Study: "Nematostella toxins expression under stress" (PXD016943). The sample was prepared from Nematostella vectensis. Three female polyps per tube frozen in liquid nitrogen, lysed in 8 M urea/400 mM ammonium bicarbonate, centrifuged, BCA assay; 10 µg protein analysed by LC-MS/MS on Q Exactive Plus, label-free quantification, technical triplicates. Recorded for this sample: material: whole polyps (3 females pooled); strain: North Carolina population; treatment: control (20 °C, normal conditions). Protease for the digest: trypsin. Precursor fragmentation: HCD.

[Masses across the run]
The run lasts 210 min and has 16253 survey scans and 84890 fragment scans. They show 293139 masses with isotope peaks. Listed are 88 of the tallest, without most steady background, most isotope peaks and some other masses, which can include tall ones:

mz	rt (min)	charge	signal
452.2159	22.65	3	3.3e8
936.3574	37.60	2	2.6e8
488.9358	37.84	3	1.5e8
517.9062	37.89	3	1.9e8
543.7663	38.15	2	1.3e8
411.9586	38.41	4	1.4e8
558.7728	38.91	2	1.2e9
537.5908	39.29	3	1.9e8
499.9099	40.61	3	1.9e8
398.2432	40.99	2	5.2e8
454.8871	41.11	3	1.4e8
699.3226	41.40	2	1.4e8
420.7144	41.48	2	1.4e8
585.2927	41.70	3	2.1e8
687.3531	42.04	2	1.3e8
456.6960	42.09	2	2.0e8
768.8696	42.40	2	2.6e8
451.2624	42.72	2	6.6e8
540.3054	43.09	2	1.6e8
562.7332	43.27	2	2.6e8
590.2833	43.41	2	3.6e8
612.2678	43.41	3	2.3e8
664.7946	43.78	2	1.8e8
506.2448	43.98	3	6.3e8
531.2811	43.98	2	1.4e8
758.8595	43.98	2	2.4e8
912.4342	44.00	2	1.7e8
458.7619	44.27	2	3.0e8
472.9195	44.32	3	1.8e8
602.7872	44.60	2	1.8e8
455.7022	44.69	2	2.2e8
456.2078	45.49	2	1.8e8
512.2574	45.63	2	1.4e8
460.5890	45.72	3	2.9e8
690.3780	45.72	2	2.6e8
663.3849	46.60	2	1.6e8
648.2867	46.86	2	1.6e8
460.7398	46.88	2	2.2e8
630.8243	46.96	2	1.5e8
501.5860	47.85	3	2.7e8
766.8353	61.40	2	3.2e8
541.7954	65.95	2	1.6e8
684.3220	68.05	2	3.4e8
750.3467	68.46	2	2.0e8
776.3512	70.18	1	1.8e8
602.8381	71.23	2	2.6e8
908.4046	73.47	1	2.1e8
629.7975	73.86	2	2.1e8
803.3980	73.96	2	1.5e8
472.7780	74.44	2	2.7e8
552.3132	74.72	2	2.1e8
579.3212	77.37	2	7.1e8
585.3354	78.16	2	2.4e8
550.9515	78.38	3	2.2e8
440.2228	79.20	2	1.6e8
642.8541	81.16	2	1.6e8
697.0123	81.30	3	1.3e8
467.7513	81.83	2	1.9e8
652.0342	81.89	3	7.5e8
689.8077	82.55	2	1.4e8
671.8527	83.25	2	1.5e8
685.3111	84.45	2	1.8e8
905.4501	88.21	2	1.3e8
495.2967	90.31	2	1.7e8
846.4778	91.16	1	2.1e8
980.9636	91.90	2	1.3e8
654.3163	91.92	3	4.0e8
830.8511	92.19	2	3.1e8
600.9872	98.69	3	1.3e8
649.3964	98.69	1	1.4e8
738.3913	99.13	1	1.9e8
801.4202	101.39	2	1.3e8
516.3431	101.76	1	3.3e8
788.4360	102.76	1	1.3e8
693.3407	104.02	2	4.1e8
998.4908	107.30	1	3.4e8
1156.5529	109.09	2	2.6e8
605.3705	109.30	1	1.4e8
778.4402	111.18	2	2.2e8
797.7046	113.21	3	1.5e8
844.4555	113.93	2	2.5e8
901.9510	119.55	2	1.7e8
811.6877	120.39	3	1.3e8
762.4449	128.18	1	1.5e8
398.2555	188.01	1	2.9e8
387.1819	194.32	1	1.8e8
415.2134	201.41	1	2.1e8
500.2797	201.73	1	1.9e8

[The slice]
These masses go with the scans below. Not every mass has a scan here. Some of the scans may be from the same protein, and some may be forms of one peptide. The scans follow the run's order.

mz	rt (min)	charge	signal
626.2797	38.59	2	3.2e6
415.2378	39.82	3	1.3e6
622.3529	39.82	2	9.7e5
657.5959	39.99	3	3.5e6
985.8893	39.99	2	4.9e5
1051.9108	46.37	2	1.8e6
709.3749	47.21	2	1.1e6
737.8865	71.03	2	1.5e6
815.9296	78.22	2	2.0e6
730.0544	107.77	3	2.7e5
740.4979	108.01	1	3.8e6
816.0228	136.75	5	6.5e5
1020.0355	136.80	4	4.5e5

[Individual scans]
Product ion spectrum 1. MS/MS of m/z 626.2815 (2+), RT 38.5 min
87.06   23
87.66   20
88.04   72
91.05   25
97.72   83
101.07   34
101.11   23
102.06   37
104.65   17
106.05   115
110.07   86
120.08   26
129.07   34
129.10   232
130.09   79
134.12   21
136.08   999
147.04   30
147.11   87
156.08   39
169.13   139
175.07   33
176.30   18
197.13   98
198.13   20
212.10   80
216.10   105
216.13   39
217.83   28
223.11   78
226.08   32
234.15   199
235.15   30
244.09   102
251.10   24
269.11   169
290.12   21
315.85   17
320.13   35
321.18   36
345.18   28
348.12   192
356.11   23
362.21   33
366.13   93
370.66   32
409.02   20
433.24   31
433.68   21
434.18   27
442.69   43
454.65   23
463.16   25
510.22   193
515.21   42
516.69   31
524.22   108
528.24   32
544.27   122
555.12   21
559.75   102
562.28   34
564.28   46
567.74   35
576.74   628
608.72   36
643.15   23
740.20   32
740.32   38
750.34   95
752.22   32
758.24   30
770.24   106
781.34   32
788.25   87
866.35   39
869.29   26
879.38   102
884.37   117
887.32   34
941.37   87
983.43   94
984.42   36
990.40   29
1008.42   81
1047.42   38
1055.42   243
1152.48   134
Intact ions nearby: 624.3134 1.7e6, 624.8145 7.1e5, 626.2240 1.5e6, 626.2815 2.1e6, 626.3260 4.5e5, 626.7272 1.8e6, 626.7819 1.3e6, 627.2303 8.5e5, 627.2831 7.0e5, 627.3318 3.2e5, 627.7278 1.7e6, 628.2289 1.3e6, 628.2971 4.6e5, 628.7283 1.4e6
Peptide matches:
1) VPNC(+57.02)RPDGSYS, probability 99%
Source protein: Thyroglobulin type-1 domain-containing protein (NEMVEDRAFT_v1g107430, A7S7C1)
Assignments: 106.05 is y(1), 269.11 is y(2), 781.34 is y(7), 941.37 is y(8), 1055.42 is y(9), 1152.48 is y(10), 576.74 is y(10) 2+, 197.13 is b(2), 983.43 is b(9), 88.04 is y(1)-H2O, 251.10 is y(2)-H2O, 567.74 is y(10)-H2O 2+, 879.38 is b(8)-NH3, 169.13 is a(2), 212.10 is PN internal, 528.24 is PNC(+57.02)R internal, 87.06 is imm. N, 136.08 is imm. Y

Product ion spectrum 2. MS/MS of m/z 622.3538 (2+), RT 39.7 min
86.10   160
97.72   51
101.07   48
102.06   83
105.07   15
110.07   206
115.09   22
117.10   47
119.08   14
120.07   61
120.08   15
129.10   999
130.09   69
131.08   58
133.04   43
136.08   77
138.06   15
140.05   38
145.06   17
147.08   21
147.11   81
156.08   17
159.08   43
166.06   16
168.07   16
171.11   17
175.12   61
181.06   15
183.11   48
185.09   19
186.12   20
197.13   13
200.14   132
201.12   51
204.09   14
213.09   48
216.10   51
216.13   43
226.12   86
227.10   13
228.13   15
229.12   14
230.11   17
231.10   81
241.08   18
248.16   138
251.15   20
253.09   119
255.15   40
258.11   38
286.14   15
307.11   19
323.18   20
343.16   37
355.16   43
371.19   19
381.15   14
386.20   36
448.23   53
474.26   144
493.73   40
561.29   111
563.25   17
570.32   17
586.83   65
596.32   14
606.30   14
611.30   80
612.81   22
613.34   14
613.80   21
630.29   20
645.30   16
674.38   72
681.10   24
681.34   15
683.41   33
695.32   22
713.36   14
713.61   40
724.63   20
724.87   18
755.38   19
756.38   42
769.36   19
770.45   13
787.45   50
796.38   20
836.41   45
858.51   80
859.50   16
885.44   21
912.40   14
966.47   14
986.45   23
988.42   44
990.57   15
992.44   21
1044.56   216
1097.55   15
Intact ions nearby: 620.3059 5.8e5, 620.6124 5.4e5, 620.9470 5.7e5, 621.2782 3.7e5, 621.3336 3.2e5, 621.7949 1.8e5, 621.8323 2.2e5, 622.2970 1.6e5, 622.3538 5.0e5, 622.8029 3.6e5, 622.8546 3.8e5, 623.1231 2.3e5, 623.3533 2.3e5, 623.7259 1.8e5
Peptide matches:
1) AKGEALLSPETK, probability 99%
Source protein: Thyroglobulin type-1 domain-containing protein (NEMVEDRAFT_v1g107430, A7S7C1)
Assignments: 147.11 is y(1), 248.16 is y(2), 474.26 is y(4), 561.29 is y(5), 674.38 is y(6), 787.45 is y(7), 858.51 is y(8), 1044.56 is y(10), 586.83 is y(11) 2+, 200.14 is b(2), 386.20 is b(4), 570.32 is b(6), 683.41 is b(7), 770.45 is b(8), 129.10 is y(1)-H2O, 130.09 is y(1)-NH3, 183.11 is b(2)-NH3, 613.34 is p-H2O 2+, 258.11 is GEA internal, 371.19 is GEAL internal, 86.10 is imm. L/I, 102.06 is imm. E

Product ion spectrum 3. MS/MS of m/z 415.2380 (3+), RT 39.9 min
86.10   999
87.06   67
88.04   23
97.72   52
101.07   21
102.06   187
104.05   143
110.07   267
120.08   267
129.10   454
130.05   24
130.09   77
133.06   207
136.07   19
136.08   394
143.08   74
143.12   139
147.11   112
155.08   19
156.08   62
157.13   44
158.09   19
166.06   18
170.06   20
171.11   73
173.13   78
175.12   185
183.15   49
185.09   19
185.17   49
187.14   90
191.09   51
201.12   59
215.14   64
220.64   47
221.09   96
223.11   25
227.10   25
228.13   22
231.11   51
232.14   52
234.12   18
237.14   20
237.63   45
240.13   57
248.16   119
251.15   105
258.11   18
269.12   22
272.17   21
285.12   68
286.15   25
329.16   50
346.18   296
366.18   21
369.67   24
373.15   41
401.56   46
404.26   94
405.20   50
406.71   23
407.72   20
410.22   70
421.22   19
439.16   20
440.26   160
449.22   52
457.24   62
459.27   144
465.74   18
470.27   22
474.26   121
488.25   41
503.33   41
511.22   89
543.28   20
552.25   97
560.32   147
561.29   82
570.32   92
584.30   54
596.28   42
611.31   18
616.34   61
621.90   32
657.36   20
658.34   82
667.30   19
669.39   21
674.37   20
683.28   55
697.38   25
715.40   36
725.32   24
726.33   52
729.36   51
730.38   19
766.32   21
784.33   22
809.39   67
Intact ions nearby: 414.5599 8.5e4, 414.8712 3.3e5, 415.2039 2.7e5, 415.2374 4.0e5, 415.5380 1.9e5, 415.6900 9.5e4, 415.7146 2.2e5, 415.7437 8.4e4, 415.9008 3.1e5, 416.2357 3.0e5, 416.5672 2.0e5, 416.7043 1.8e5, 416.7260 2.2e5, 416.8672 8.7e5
The same neutral mass as scan 2, in a different charge state and at about the same time. Shared peaks include scan 2's b(6), y(1), y(2), y(4), y(5) and y(6).
Peptide matches:
1) AKGEALLSPETK, probability 99%
Source protein: Thyroglobulin type-1 domain-containing protein (NEMVEDRAFT_v1g107430, A7S7C1)
Assignments: 147.11 is y(1), 248.16 is y(2), 474.26 is y(4), 237.63 is y(4) 2+, 561.29 is y(5), 674.37 is y(6), 457.24 is b(5), 570.32 is b(6), 129.10 is y(1)-H2O, 130.09 is y(1)-NH3, 543.28 is y(5)-H2O, 240.13 is b(3)-NH3, 185.09 is b(4)-NH3 2+, 258.11 is GEA internal, 86.10 is imm. L/I, 102.06 is imm. E

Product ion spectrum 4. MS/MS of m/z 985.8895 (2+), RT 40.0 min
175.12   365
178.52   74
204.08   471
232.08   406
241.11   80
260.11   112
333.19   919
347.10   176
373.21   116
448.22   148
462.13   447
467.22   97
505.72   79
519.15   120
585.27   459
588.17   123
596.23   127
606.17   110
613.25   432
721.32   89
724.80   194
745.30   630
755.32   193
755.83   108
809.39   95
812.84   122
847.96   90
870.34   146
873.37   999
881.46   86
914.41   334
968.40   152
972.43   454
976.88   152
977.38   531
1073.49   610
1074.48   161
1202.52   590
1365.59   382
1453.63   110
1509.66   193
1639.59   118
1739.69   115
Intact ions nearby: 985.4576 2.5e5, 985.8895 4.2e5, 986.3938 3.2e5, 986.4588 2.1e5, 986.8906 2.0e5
Peptide matches:
1) C(+57.02)ADDGSYETVQC(+57.02)HDGTR, probability 99%
Source protein: Thyroglobulin type-1 domain-containing protein (NEMVEDRAFT_v1g107430, A7S7C1)
Assignments: 175.12 is y(1), 333.19 is y(3), 448.22 is y(4), 585.27 is y(5), 745.30 is y(6), 873.37 is y(7), 972.43 is y(8), 1073.49 is y(9), 1202.52 is y(10), 1365.59 is y(11), 755.32 is y(13) 2+, 812.84 is y(14) 2+, 1739.69 is y(15), 870.34 is y(15) 2+, 232.08 is b(2), 347.10 is b(3), 462.13 is b(4), 519.15 is b(5), 606.17 is b(6), 588.17 is b(6)-H2O, 204.08 is a(2), 976.88 is p-H2O 2+, 977.38 is p-NH3 2+

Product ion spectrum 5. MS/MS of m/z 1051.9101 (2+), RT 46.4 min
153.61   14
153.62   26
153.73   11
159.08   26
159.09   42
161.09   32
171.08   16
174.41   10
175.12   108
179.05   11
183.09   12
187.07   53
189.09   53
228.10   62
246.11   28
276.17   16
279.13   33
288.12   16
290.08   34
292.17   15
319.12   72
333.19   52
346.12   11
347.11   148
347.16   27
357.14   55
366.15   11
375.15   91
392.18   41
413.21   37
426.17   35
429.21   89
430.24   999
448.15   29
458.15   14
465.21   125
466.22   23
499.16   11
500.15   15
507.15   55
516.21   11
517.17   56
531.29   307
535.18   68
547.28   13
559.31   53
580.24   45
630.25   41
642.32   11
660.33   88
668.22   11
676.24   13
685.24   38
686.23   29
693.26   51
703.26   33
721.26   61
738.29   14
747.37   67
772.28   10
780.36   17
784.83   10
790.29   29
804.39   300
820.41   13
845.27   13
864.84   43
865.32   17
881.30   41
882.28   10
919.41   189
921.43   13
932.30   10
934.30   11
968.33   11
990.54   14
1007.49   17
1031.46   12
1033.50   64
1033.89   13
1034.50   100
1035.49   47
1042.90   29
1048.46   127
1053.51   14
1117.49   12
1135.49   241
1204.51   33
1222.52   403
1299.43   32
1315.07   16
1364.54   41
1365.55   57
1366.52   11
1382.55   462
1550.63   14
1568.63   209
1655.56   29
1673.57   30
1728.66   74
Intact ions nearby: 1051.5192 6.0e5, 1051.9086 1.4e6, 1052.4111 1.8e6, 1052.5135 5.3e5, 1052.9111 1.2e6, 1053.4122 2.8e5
Peptide matches:
1) STGEC(+57.02)WC(+57.02)SSEDGSETPGTR, probability 99%
Source protein: Thyroglobulin type-1 domain-containing protein (NEMVEDRAFT_v1g107430, A7S7C1)
Assignments: 175.12 is y(1), 276.17 is y(2), 333.19 is y(3), 430.24 is y(4), 531.29 is y(5), 660.33 is y(6), 747.37 is y(7), 804.39 is y(8), 919.41 is y(9), 1048.46 is y(10), 1135.49 is y(11), 1222.52 is y(12), 1382.55 is y(13), 1568.63 is y(14), 784.83 is y(14) 2+, 1728.66 is y(15), 864.84 is y(15) 2+, 189.09 is b(2), 246.11 is b(3), 375.15 is b(4), 535.18 is b(5), 721.26 is b(6), 881.30 is b(7), 968.33 is b(8), 1299.43 is b(11), 1673.57 is b(15), 413.21 is y(4)-NH3, 642.32 is y(6)-H2O, 516.21 is y(10)-NH3 2+, 1117.49 is y(11)-H2O, 1204.51 is y(12)-H2O, 1364.54 is y(13)-H2O, 1550.63 is y(14)-H2O, 171.08 is b(2)-H2O, 228.10 is b(3)-H2O, 357.14 is b(4)-H2O, 517.17 is b(5)-H2O, 703.26 is b(6)-H2O, 1655.56 is b(15)-H2O, 161.09 is a(2), 347.16 is a(4), 1042.90 is p-H2O 2+, 159.08 is TG internal, 187.07 is GE internal, 288.12 is TGE internal, 290.08 is EC(+57.02) internal, 448.15 is TGEC(+57.02) internal, 159.09 is imm. W, 1365.55 is y(13)-H2O iso1

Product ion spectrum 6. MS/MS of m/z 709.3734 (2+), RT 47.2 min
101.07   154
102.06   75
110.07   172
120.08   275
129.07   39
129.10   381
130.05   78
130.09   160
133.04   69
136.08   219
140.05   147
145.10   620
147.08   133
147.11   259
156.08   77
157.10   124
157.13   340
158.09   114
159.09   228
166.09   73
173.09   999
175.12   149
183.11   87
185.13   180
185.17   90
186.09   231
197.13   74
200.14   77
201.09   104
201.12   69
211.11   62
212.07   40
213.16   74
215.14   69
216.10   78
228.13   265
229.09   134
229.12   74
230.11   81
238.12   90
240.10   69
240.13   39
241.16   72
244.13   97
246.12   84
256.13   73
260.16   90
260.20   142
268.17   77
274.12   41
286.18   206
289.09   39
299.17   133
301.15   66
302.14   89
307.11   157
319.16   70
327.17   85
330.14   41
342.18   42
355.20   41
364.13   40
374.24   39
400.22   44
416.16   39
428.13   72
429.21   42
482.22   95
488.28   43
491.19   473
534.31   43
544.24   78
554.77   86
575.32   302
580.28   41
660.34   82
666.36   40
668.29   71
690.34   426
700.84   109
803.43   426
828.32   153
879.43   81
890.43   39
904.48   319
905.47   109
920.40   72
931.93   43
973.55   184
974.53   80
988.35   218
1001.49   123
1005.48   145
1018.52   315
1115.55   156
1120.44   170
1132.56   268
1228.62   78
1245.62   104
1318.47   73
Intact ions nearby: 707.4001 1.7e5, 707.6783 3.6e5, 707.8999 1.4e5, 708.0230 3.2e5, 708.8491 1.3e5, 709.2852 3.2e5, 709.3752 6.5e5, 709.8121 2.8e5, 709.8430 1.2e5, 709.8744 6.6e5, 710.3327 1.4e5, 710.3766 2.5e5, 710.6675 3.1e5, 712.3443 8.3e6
Peptide matches:
1) TALNNTLDSNNIK, probability 99%
Source protein: WASH complex subunit strumpellin (NEMVEDRAFT_v1g105068, A7S567)
Assignments: 147.11 is y(1), 260.20 is y(2), 374.24 is y(3), 488.28 is y(4), 575.32 is y(5), 690.34 is y(6), 803.43 is y(7), 904.48 is y(8), 1018.52 is y(9), 1132.56 is y(10), 173.09 is b(2), 286.18 is b(3), 400.22 is b(4), 129.10 is y(1)-H2O, 130.09 is y(1)-NH3, 1001.49 is y(9)-NH3, 1115.55 is y(10)-NH3, 1228.62 is y(11)-NH3, 268.17 is b(3)-H2O, 145.10 is a(2), 299.17 is ALN internal, 330.14 is NNT internal, 342.18 is LNN internal

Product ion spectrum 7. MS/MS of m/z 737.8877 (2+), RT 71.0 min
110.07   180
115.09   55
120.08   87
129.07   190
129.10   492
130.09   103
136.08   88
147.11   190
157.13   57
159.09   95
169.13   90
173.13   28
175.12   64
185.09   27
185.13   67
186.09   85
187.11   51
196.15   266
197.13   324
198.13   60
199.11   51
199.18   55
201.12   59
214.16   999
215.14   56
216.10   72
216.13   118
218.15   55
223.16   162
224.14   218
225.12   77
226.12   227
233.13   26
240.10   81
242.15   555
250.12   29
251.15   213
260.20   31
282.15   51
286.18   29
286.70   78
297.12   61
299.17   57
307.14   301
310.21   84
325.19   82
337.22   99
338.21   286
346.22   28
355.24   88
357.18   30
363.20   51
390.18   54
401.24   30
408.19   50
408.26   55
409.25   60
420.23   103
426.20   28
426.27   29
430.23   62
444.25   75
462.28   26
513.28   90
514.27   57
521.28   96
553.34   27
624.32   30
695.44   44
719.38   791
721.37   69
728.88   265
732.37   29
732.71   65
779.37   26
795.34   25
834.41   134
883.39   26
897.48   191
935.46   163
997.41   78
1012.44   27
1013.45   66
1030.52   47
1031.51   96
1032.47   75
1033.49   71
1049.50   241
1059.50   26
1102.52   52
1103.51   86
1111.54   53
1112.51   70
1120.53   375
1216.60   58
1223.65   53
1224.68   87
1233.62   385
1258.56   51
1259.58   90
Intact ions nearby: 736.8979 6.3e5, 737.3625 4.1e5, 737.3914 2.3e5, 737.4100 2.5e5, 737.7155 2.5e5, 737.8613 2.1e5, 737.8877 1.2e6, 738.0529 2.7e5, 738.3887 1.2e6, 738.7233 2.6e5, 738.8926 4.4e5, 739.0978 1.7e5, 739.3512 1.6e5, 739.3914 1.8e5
Peptide matches:
1) QIIANTDPTTLC(+57.02)K, probability 99%
Source protein: Prosaposin (NEMVEDRAFT_v1g248018, A7SXX5)
Assignments: 147.11 is y(1), 307.14 is y(2), 420.23 is y(3), 521.28 is y(4), 719.38 is y(6), 834.41 is y(7), 935.46 is y(8), 1049.50 is y(9), 1120.53 is y(10), 1233.62 is y(11), 242.15 is b(2), 355.24 is b(3), 426.27 is b(4), 129.10 is y(1)-H2O, 130.09 is y(1)-NH3, 1032.47 is y(9)-NH3, 1102.52 is y(10)-H2O, 1103.51 is y(10)-NH3, 1216.60 is y(11)-NH3, 224.14 is b(2)-H2O, 225.12 is b(2)-NH3, 337.22 is b(3)-H2O, 338.21 is b(3)-NH3, 408.26 is b(4)-H2O, 409.25 is b(4)-NH3, 214.16 is a(2), 728.88 is p-H2O 2+, 157.13 is IA-CO internal, 185.13 is IA internal, 186.09 is AN internal, 197.13 is TL-H2O internal, 199.11 is PT internal, 215.14 is TL internal, 216.10 is NT internal, 299.17 is IAN internal

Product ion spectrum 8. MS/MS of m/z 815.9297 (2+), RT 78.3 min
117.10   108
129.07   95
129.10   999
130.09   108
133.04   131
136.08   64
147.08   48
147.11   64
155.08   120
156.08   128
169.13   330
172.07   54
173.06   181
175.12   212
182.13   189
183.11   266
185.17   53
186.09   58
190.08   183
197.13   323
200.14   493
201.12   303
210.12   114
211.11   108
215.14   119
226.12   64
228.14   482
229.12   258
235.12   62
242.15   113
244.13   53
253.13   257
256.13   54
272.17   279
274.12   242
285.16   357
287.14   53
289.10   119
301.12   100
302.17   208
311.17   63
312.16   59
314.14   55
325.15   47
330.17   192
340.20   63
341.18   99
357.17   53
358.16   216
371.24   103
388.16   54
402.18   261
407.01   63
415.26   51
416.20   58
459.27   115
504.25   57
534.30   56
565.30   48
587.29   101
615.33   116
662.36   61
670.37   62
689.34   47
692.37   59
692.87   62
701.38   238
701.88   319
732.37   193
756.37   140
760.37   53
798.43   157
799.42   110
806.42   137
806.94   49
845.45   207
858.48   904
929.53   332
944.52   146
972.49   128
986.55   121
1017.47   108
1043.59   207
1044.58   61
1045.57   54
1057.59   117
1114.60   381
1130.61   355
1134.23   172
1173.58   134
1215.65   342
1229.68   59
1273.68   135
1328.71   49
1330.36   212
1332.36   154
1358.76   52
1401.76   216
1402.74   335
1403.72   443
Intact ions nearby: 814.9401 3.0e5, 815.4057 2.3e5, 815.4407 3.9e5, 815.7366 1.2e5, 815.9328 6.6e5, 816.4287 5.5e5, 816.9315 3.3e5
Peptide matches:
1) VQGMTGQAPVGAYVPR, probability 99%
Source protein: Thyroglobulin type-1 domain-containing protein (NEMVEDRAFT_v1g107430, A7S7C1)
Assignments: 175.12 is y(1), 272.17 is y(2), 371.24 is y(3), 534.30 is y(4), 662.36 is y(6), 858.48 is y(8), 929.53 is y(9), 1057.59 is y(10), 1114.60 is y(11), 1215.65 is y(12), 1403.72 is y(14), 228.14 is b(2), 285.16 is b(3), 416.20 is b(4), 210.12 is b(2)-H2O, 211.11 is b(2)-NH3, 200.14 is a(2), 287.14 is TGQ internal, 136.08 is imm. Y

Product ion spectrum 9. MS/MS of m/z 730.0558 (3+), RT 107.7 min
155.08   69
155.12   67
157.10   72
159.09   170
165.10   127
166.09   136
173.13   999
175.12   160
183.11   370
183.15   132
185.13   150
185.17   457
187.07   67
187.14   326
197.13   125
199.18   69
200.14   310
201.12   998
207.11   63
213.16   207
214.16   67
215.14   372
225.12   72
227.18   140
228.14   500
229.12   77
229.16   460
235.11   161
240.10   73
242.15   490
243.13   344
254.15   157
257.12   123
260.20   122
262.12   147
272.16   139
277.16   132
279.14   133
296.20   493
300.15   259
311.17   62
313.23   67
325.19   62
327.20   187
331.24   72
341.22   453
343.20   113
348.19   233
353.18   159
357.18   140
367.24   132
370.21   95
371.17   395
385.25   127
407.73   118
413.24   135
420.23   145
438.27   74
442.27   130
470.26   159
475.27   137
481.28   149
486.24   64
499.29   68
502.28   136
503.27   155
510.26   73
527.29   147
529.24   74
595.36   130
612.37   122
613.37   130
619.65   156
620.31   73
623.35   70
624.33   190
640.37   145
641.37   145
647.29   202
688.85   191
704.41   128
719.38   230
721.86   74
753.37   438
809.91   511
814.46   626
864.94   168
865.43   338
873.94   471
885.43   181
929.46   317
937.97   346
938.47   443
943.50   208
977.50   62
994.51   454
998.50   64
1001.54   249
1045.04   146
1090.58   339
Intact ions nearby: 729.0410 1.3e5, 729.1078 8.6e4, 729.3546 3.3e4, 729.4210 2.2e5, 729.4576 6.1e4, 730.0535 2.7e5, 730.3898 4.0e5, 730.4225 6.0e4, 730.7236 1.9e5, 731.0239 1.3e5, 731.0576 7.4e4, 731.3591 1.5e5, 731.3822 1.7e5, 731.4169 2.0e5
Peptide matches:
1) VTLQQLEEGSRLDLGEC(+57.02)LK, probability 99%
Source protein: 3-hydroxyisobutyryl-CoA hydrolase, mitochondrial (NEMVEDRAFT_v1g158887, A7RHZ5)
Assignments: 260.20 is y(2), 420.23 is y(3), 719.38 is y(6), 624.33 is y(11) 2+, 688.85 is y(12) 2+, 753.37 is y(13) 2+, 809.91 is y(14) 2+, 873.94 is y(15) 2+, 937.97 is y(16) 2+, 994.51 is y(17) 2+, 1045.04 is y(18) 2+, 201.12 is b(2), 442.27 is b(4), 864.94 is y(15)-H2O 2+, 865.43 is y(15)-NH3 2+, 183.11 is b(2)-H2O, 296.20 is b(3)-H2O, 173.13 is a(2), 300.15 is LGE internal, 325.19 is TLQ-H2O internal, 343.20 is TLQ internal, 370.21 is LQQ internal, 938.47 is y(16) 2+ iso1

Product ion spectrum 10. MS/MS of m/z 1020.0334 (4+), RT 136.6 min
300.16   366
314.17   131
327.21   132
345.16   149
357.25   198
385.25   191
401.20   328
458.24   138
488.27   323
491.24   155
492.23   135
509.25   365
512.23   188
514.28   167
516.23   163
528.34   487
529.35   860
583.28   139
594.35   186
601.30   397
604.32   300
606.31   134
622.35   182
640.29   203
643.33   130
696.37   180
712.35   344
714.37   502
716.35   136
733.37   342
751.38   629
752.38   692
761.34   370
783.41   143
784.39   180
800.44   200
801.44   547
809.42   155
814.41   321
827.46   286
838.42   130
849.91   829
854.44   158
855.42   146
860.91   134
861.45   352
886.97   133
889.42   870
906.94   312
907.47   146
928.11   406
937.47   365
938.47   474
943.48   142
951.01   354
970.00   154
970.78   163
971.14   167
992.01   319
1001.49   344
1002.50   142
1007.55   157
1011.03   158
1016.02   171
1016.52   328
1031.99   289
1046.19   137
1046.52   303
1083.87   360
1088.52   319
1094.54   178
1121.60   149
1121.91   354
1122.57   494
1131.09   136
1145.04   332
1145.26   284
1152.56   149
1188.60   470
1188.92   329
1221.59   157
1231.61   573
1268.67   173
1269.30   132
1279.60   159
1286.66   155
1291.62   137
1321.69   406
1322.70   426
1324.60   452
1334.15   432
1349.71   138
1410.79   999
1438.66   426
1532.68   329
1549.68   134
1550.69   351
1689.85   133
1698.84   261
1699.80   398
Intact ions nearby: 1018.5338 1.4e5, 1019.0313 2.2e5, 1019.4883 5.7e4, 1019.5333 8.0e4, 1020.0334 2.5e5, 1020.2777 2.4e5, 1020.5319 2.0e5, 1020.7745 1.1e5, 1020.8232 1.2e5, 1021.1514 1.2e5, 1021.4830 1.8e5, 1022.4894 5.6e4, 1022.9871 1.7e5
Peptide matches:
1) ISALEEALLNLKDPQHQIVQDVLNDFDKQC(+57.02)SPNQR with an M+1 precursor, probability 90%
Source protein: 3-hydroxyisobutyryl-CoA hydrolase, mitochondrial (NEMVEDRAFT_v1g158887, A7RHZ5)
Assignments: 601.30 is y(5), 761.34 is y(6), 509.25 is y(8) 2+, 1279.60 is y(10), 640.29 is y(10) 2+, 860.91 is y(14) 2+, 1031.99 is y(17) 2+, 1088.52 is y(18) 2+, 1152.56 is y(19) 2+, 814.41 is y(20) 3+, 889.42 is y(22) 3+, 1046.19 is y(26) 3+, 1083.87 is y(27) 3+, 1145.26 is y(29) 3+, 385.25 is b(4), 514.28 is b(5), 643.33 is b(6), 714.37 is b(7), 827.46 is b(8), 1410.79 is b(13), 886.97 is b(16) 2+, 951.01 is b(17) 2+, 1007.55 is b(18) 2+, 696.37 is b(7)-H2O, 357.25 is a(4), 314.17 is ALE internal, 327.21 is VLN internal, 401.20 is SALE internal, 491.24 is PQHQ internal, 604.32 is PQHQI internal, 1046.52 is y(26) 3+ iso1

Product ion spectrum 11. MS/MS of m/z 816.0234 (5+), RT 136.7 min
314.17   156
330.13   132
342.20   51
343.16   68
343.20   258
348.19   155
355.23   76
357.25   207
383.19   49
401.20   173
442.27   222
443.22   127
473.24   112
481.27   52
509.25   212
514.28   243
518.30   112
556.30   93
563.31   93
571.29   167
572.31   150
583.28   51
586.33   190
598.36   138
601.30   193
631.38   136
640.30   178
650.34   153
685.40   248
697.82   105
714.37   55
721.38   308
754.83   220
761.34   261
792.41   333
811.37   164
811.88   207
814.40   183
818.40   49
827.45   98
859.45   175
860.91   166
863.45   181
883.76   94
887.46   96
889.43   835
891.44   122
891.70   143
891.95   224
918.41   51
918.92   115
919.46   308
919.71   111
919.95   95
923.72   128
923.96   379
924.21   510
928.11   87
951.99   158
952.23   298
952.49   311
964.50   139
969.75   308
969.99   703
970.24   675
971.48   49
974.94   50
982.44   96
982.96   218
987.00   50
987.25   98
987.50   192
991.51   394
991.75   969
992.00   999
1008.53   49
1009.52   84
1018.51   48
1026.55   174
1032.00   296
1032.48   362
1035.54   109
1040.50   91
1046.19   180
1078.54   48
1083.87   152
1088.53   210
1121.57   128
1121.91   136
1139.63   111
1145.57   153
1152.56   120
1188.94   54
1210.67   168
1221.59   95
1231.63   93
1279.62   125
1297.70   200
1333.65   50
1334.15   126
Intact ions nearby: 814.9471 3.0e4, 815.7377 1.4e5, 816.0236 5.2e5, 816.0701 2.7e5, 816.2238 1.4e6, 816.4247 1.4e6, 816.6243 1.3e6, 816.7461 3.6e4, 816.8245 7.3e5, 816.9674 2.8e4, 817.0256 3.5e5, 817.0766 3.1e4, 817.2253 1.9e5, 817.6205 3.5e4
Peptide matches:
1) ISALEEALLNLKDPQHQIVQDVLNDFDKQC(+57.02)SPNQR, probability 98%
Source protein: 3-hydroxyisobutyryl-CoA hydrolase, mitochondrial (NEMVEDRAFT_v1g158887, A7RHZ5)
Assignments: 514.28 is y(4), 601.30 is y(5), 761.34 is y(6), 509.25 is y(8) 2+, 640.30 is y(10) 2+, 697.82 is y(11) 2+, 754.83 is y(12) 2+, 811.37 is y(13) 2+, 860.91 is y(14) 2+, 918.41 is y(15) 2+, 982.44 is y(16) 2+, 1032.00 is y(17) 2+, 1088.53 is y(18) 2+, 1152.56 is y(19) 2+, 814.40 is y(20) 3+, 1333.65 is y(22) 2+, 889.43 is y(22) 3+, 1046.19 is y(26) 3+, 1083.87 is y(27) 3+, 1121.57 is y(28) 3+, 714.37 is b(7), 827.45 is b(8), 314.17 is ALE internal, 330.13 is EEA internal, 343.16 is VQD internal, 401.20 is SALE internal, 443.22 is ALEE internal, 811.88 is y(13) 2+ iso1, 1334.15 is y(22) 2+ iso1
Likely interfering peptide: LAYVALDFEQEMATAAASSSLEK (3+, m/z 815.73): 348.19 is b(3), 518.30 is b(5), 563.31 is y(5), 631.38 is b(6), 721.38 is y(7), 792.41 is y(8), 863.45 is y(9), 964.50 is y(10), 1035.54 is y(11), 1279.62 is b(11)

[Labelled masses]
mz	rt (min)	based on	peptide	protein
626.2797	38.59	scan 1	VPNC(+57.02)RPDGSYS	Thyroglobulin type-1 domain-containing protein (A7S7C1)
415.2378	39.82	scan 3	AKGEALLSPETK	Thyroglobulin type-1 domain-containing protein (A7S7C1)
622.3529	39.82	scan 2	AKGEALLSPETK	Thyroglobulin type-1 domain-containing protein (A7S7C1)
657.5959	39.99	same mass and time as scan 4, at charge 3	C(+57.02)ADDGSYETVQC(+57.02)HDGTR	Thyroglobulin type-1 domain-containing protein (A7S7C1)
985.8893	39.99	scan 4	C(+57.02)ADDGSYETVQC(+57.02)HDGTR	Thyroglobulin type-1 domain-containing protein (A7S7C1)
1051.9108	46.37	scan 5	STGEC(+57.02)WC(+57.02)SSEDGSETPGTR	Thyroglobulin type-1 domain-containing protein (A7S7C1)
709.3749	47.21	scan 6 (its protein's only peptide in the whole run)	TALNNTLDSNNIK	WASH complex subunit strumpellin (A7S567) (rests on one peptide)
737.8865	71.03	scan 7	QIIANTDPTTLC(+57.02)K	Prosaposin (A7SXX5)
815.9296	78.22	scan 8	VQGMTGQAPVGAYVPR	Thyroglobulin type-1 domain-containing protein (A7S7C1)
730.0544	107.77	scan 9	VTLQQLEEGSRLDLGEC(+57.02)LK	3-hydroxyisobutyryl-CoA hydrolase, mitochondrial (A7RHZ5)
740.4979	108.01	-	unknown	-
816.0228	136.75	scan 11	ISALEEALLNLKDPQHQIVQDVLNDFDKQC(+57.02)SPNQR	3-hydroxyisobutyryl-CoA hydrolase, mitochondrial (A7RHZ5)
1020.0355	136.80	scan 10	ISALEEALLNLKDPQHQIVQDVLNDFDKQC(+57.02)SPNQR with an M+1 precursor	3-hydroxyisobutyryl-CoA hydrolase, mitochondrial (A7RHZ5)

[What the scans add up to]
- Scans 1, 2, 3, 4, 5 and 8: 5 peptides of Thyroglobulin type-1 domain-containing protein (NEMVEDRAFT_v1g107430, A7S7C1). These scans cover residues 78-89, 91-101, 108-126 and 148-180 of its 195 residues.
- Scans 9, 10 and 11: 2 peptides of 3-hydroxyisobutyryl-CoA hydrolase, mitochondrial (NEMVEDRAFT_v1g158887, A7RHZ5). These scans cover residues 222-256 and 307-325 of its 384 residues.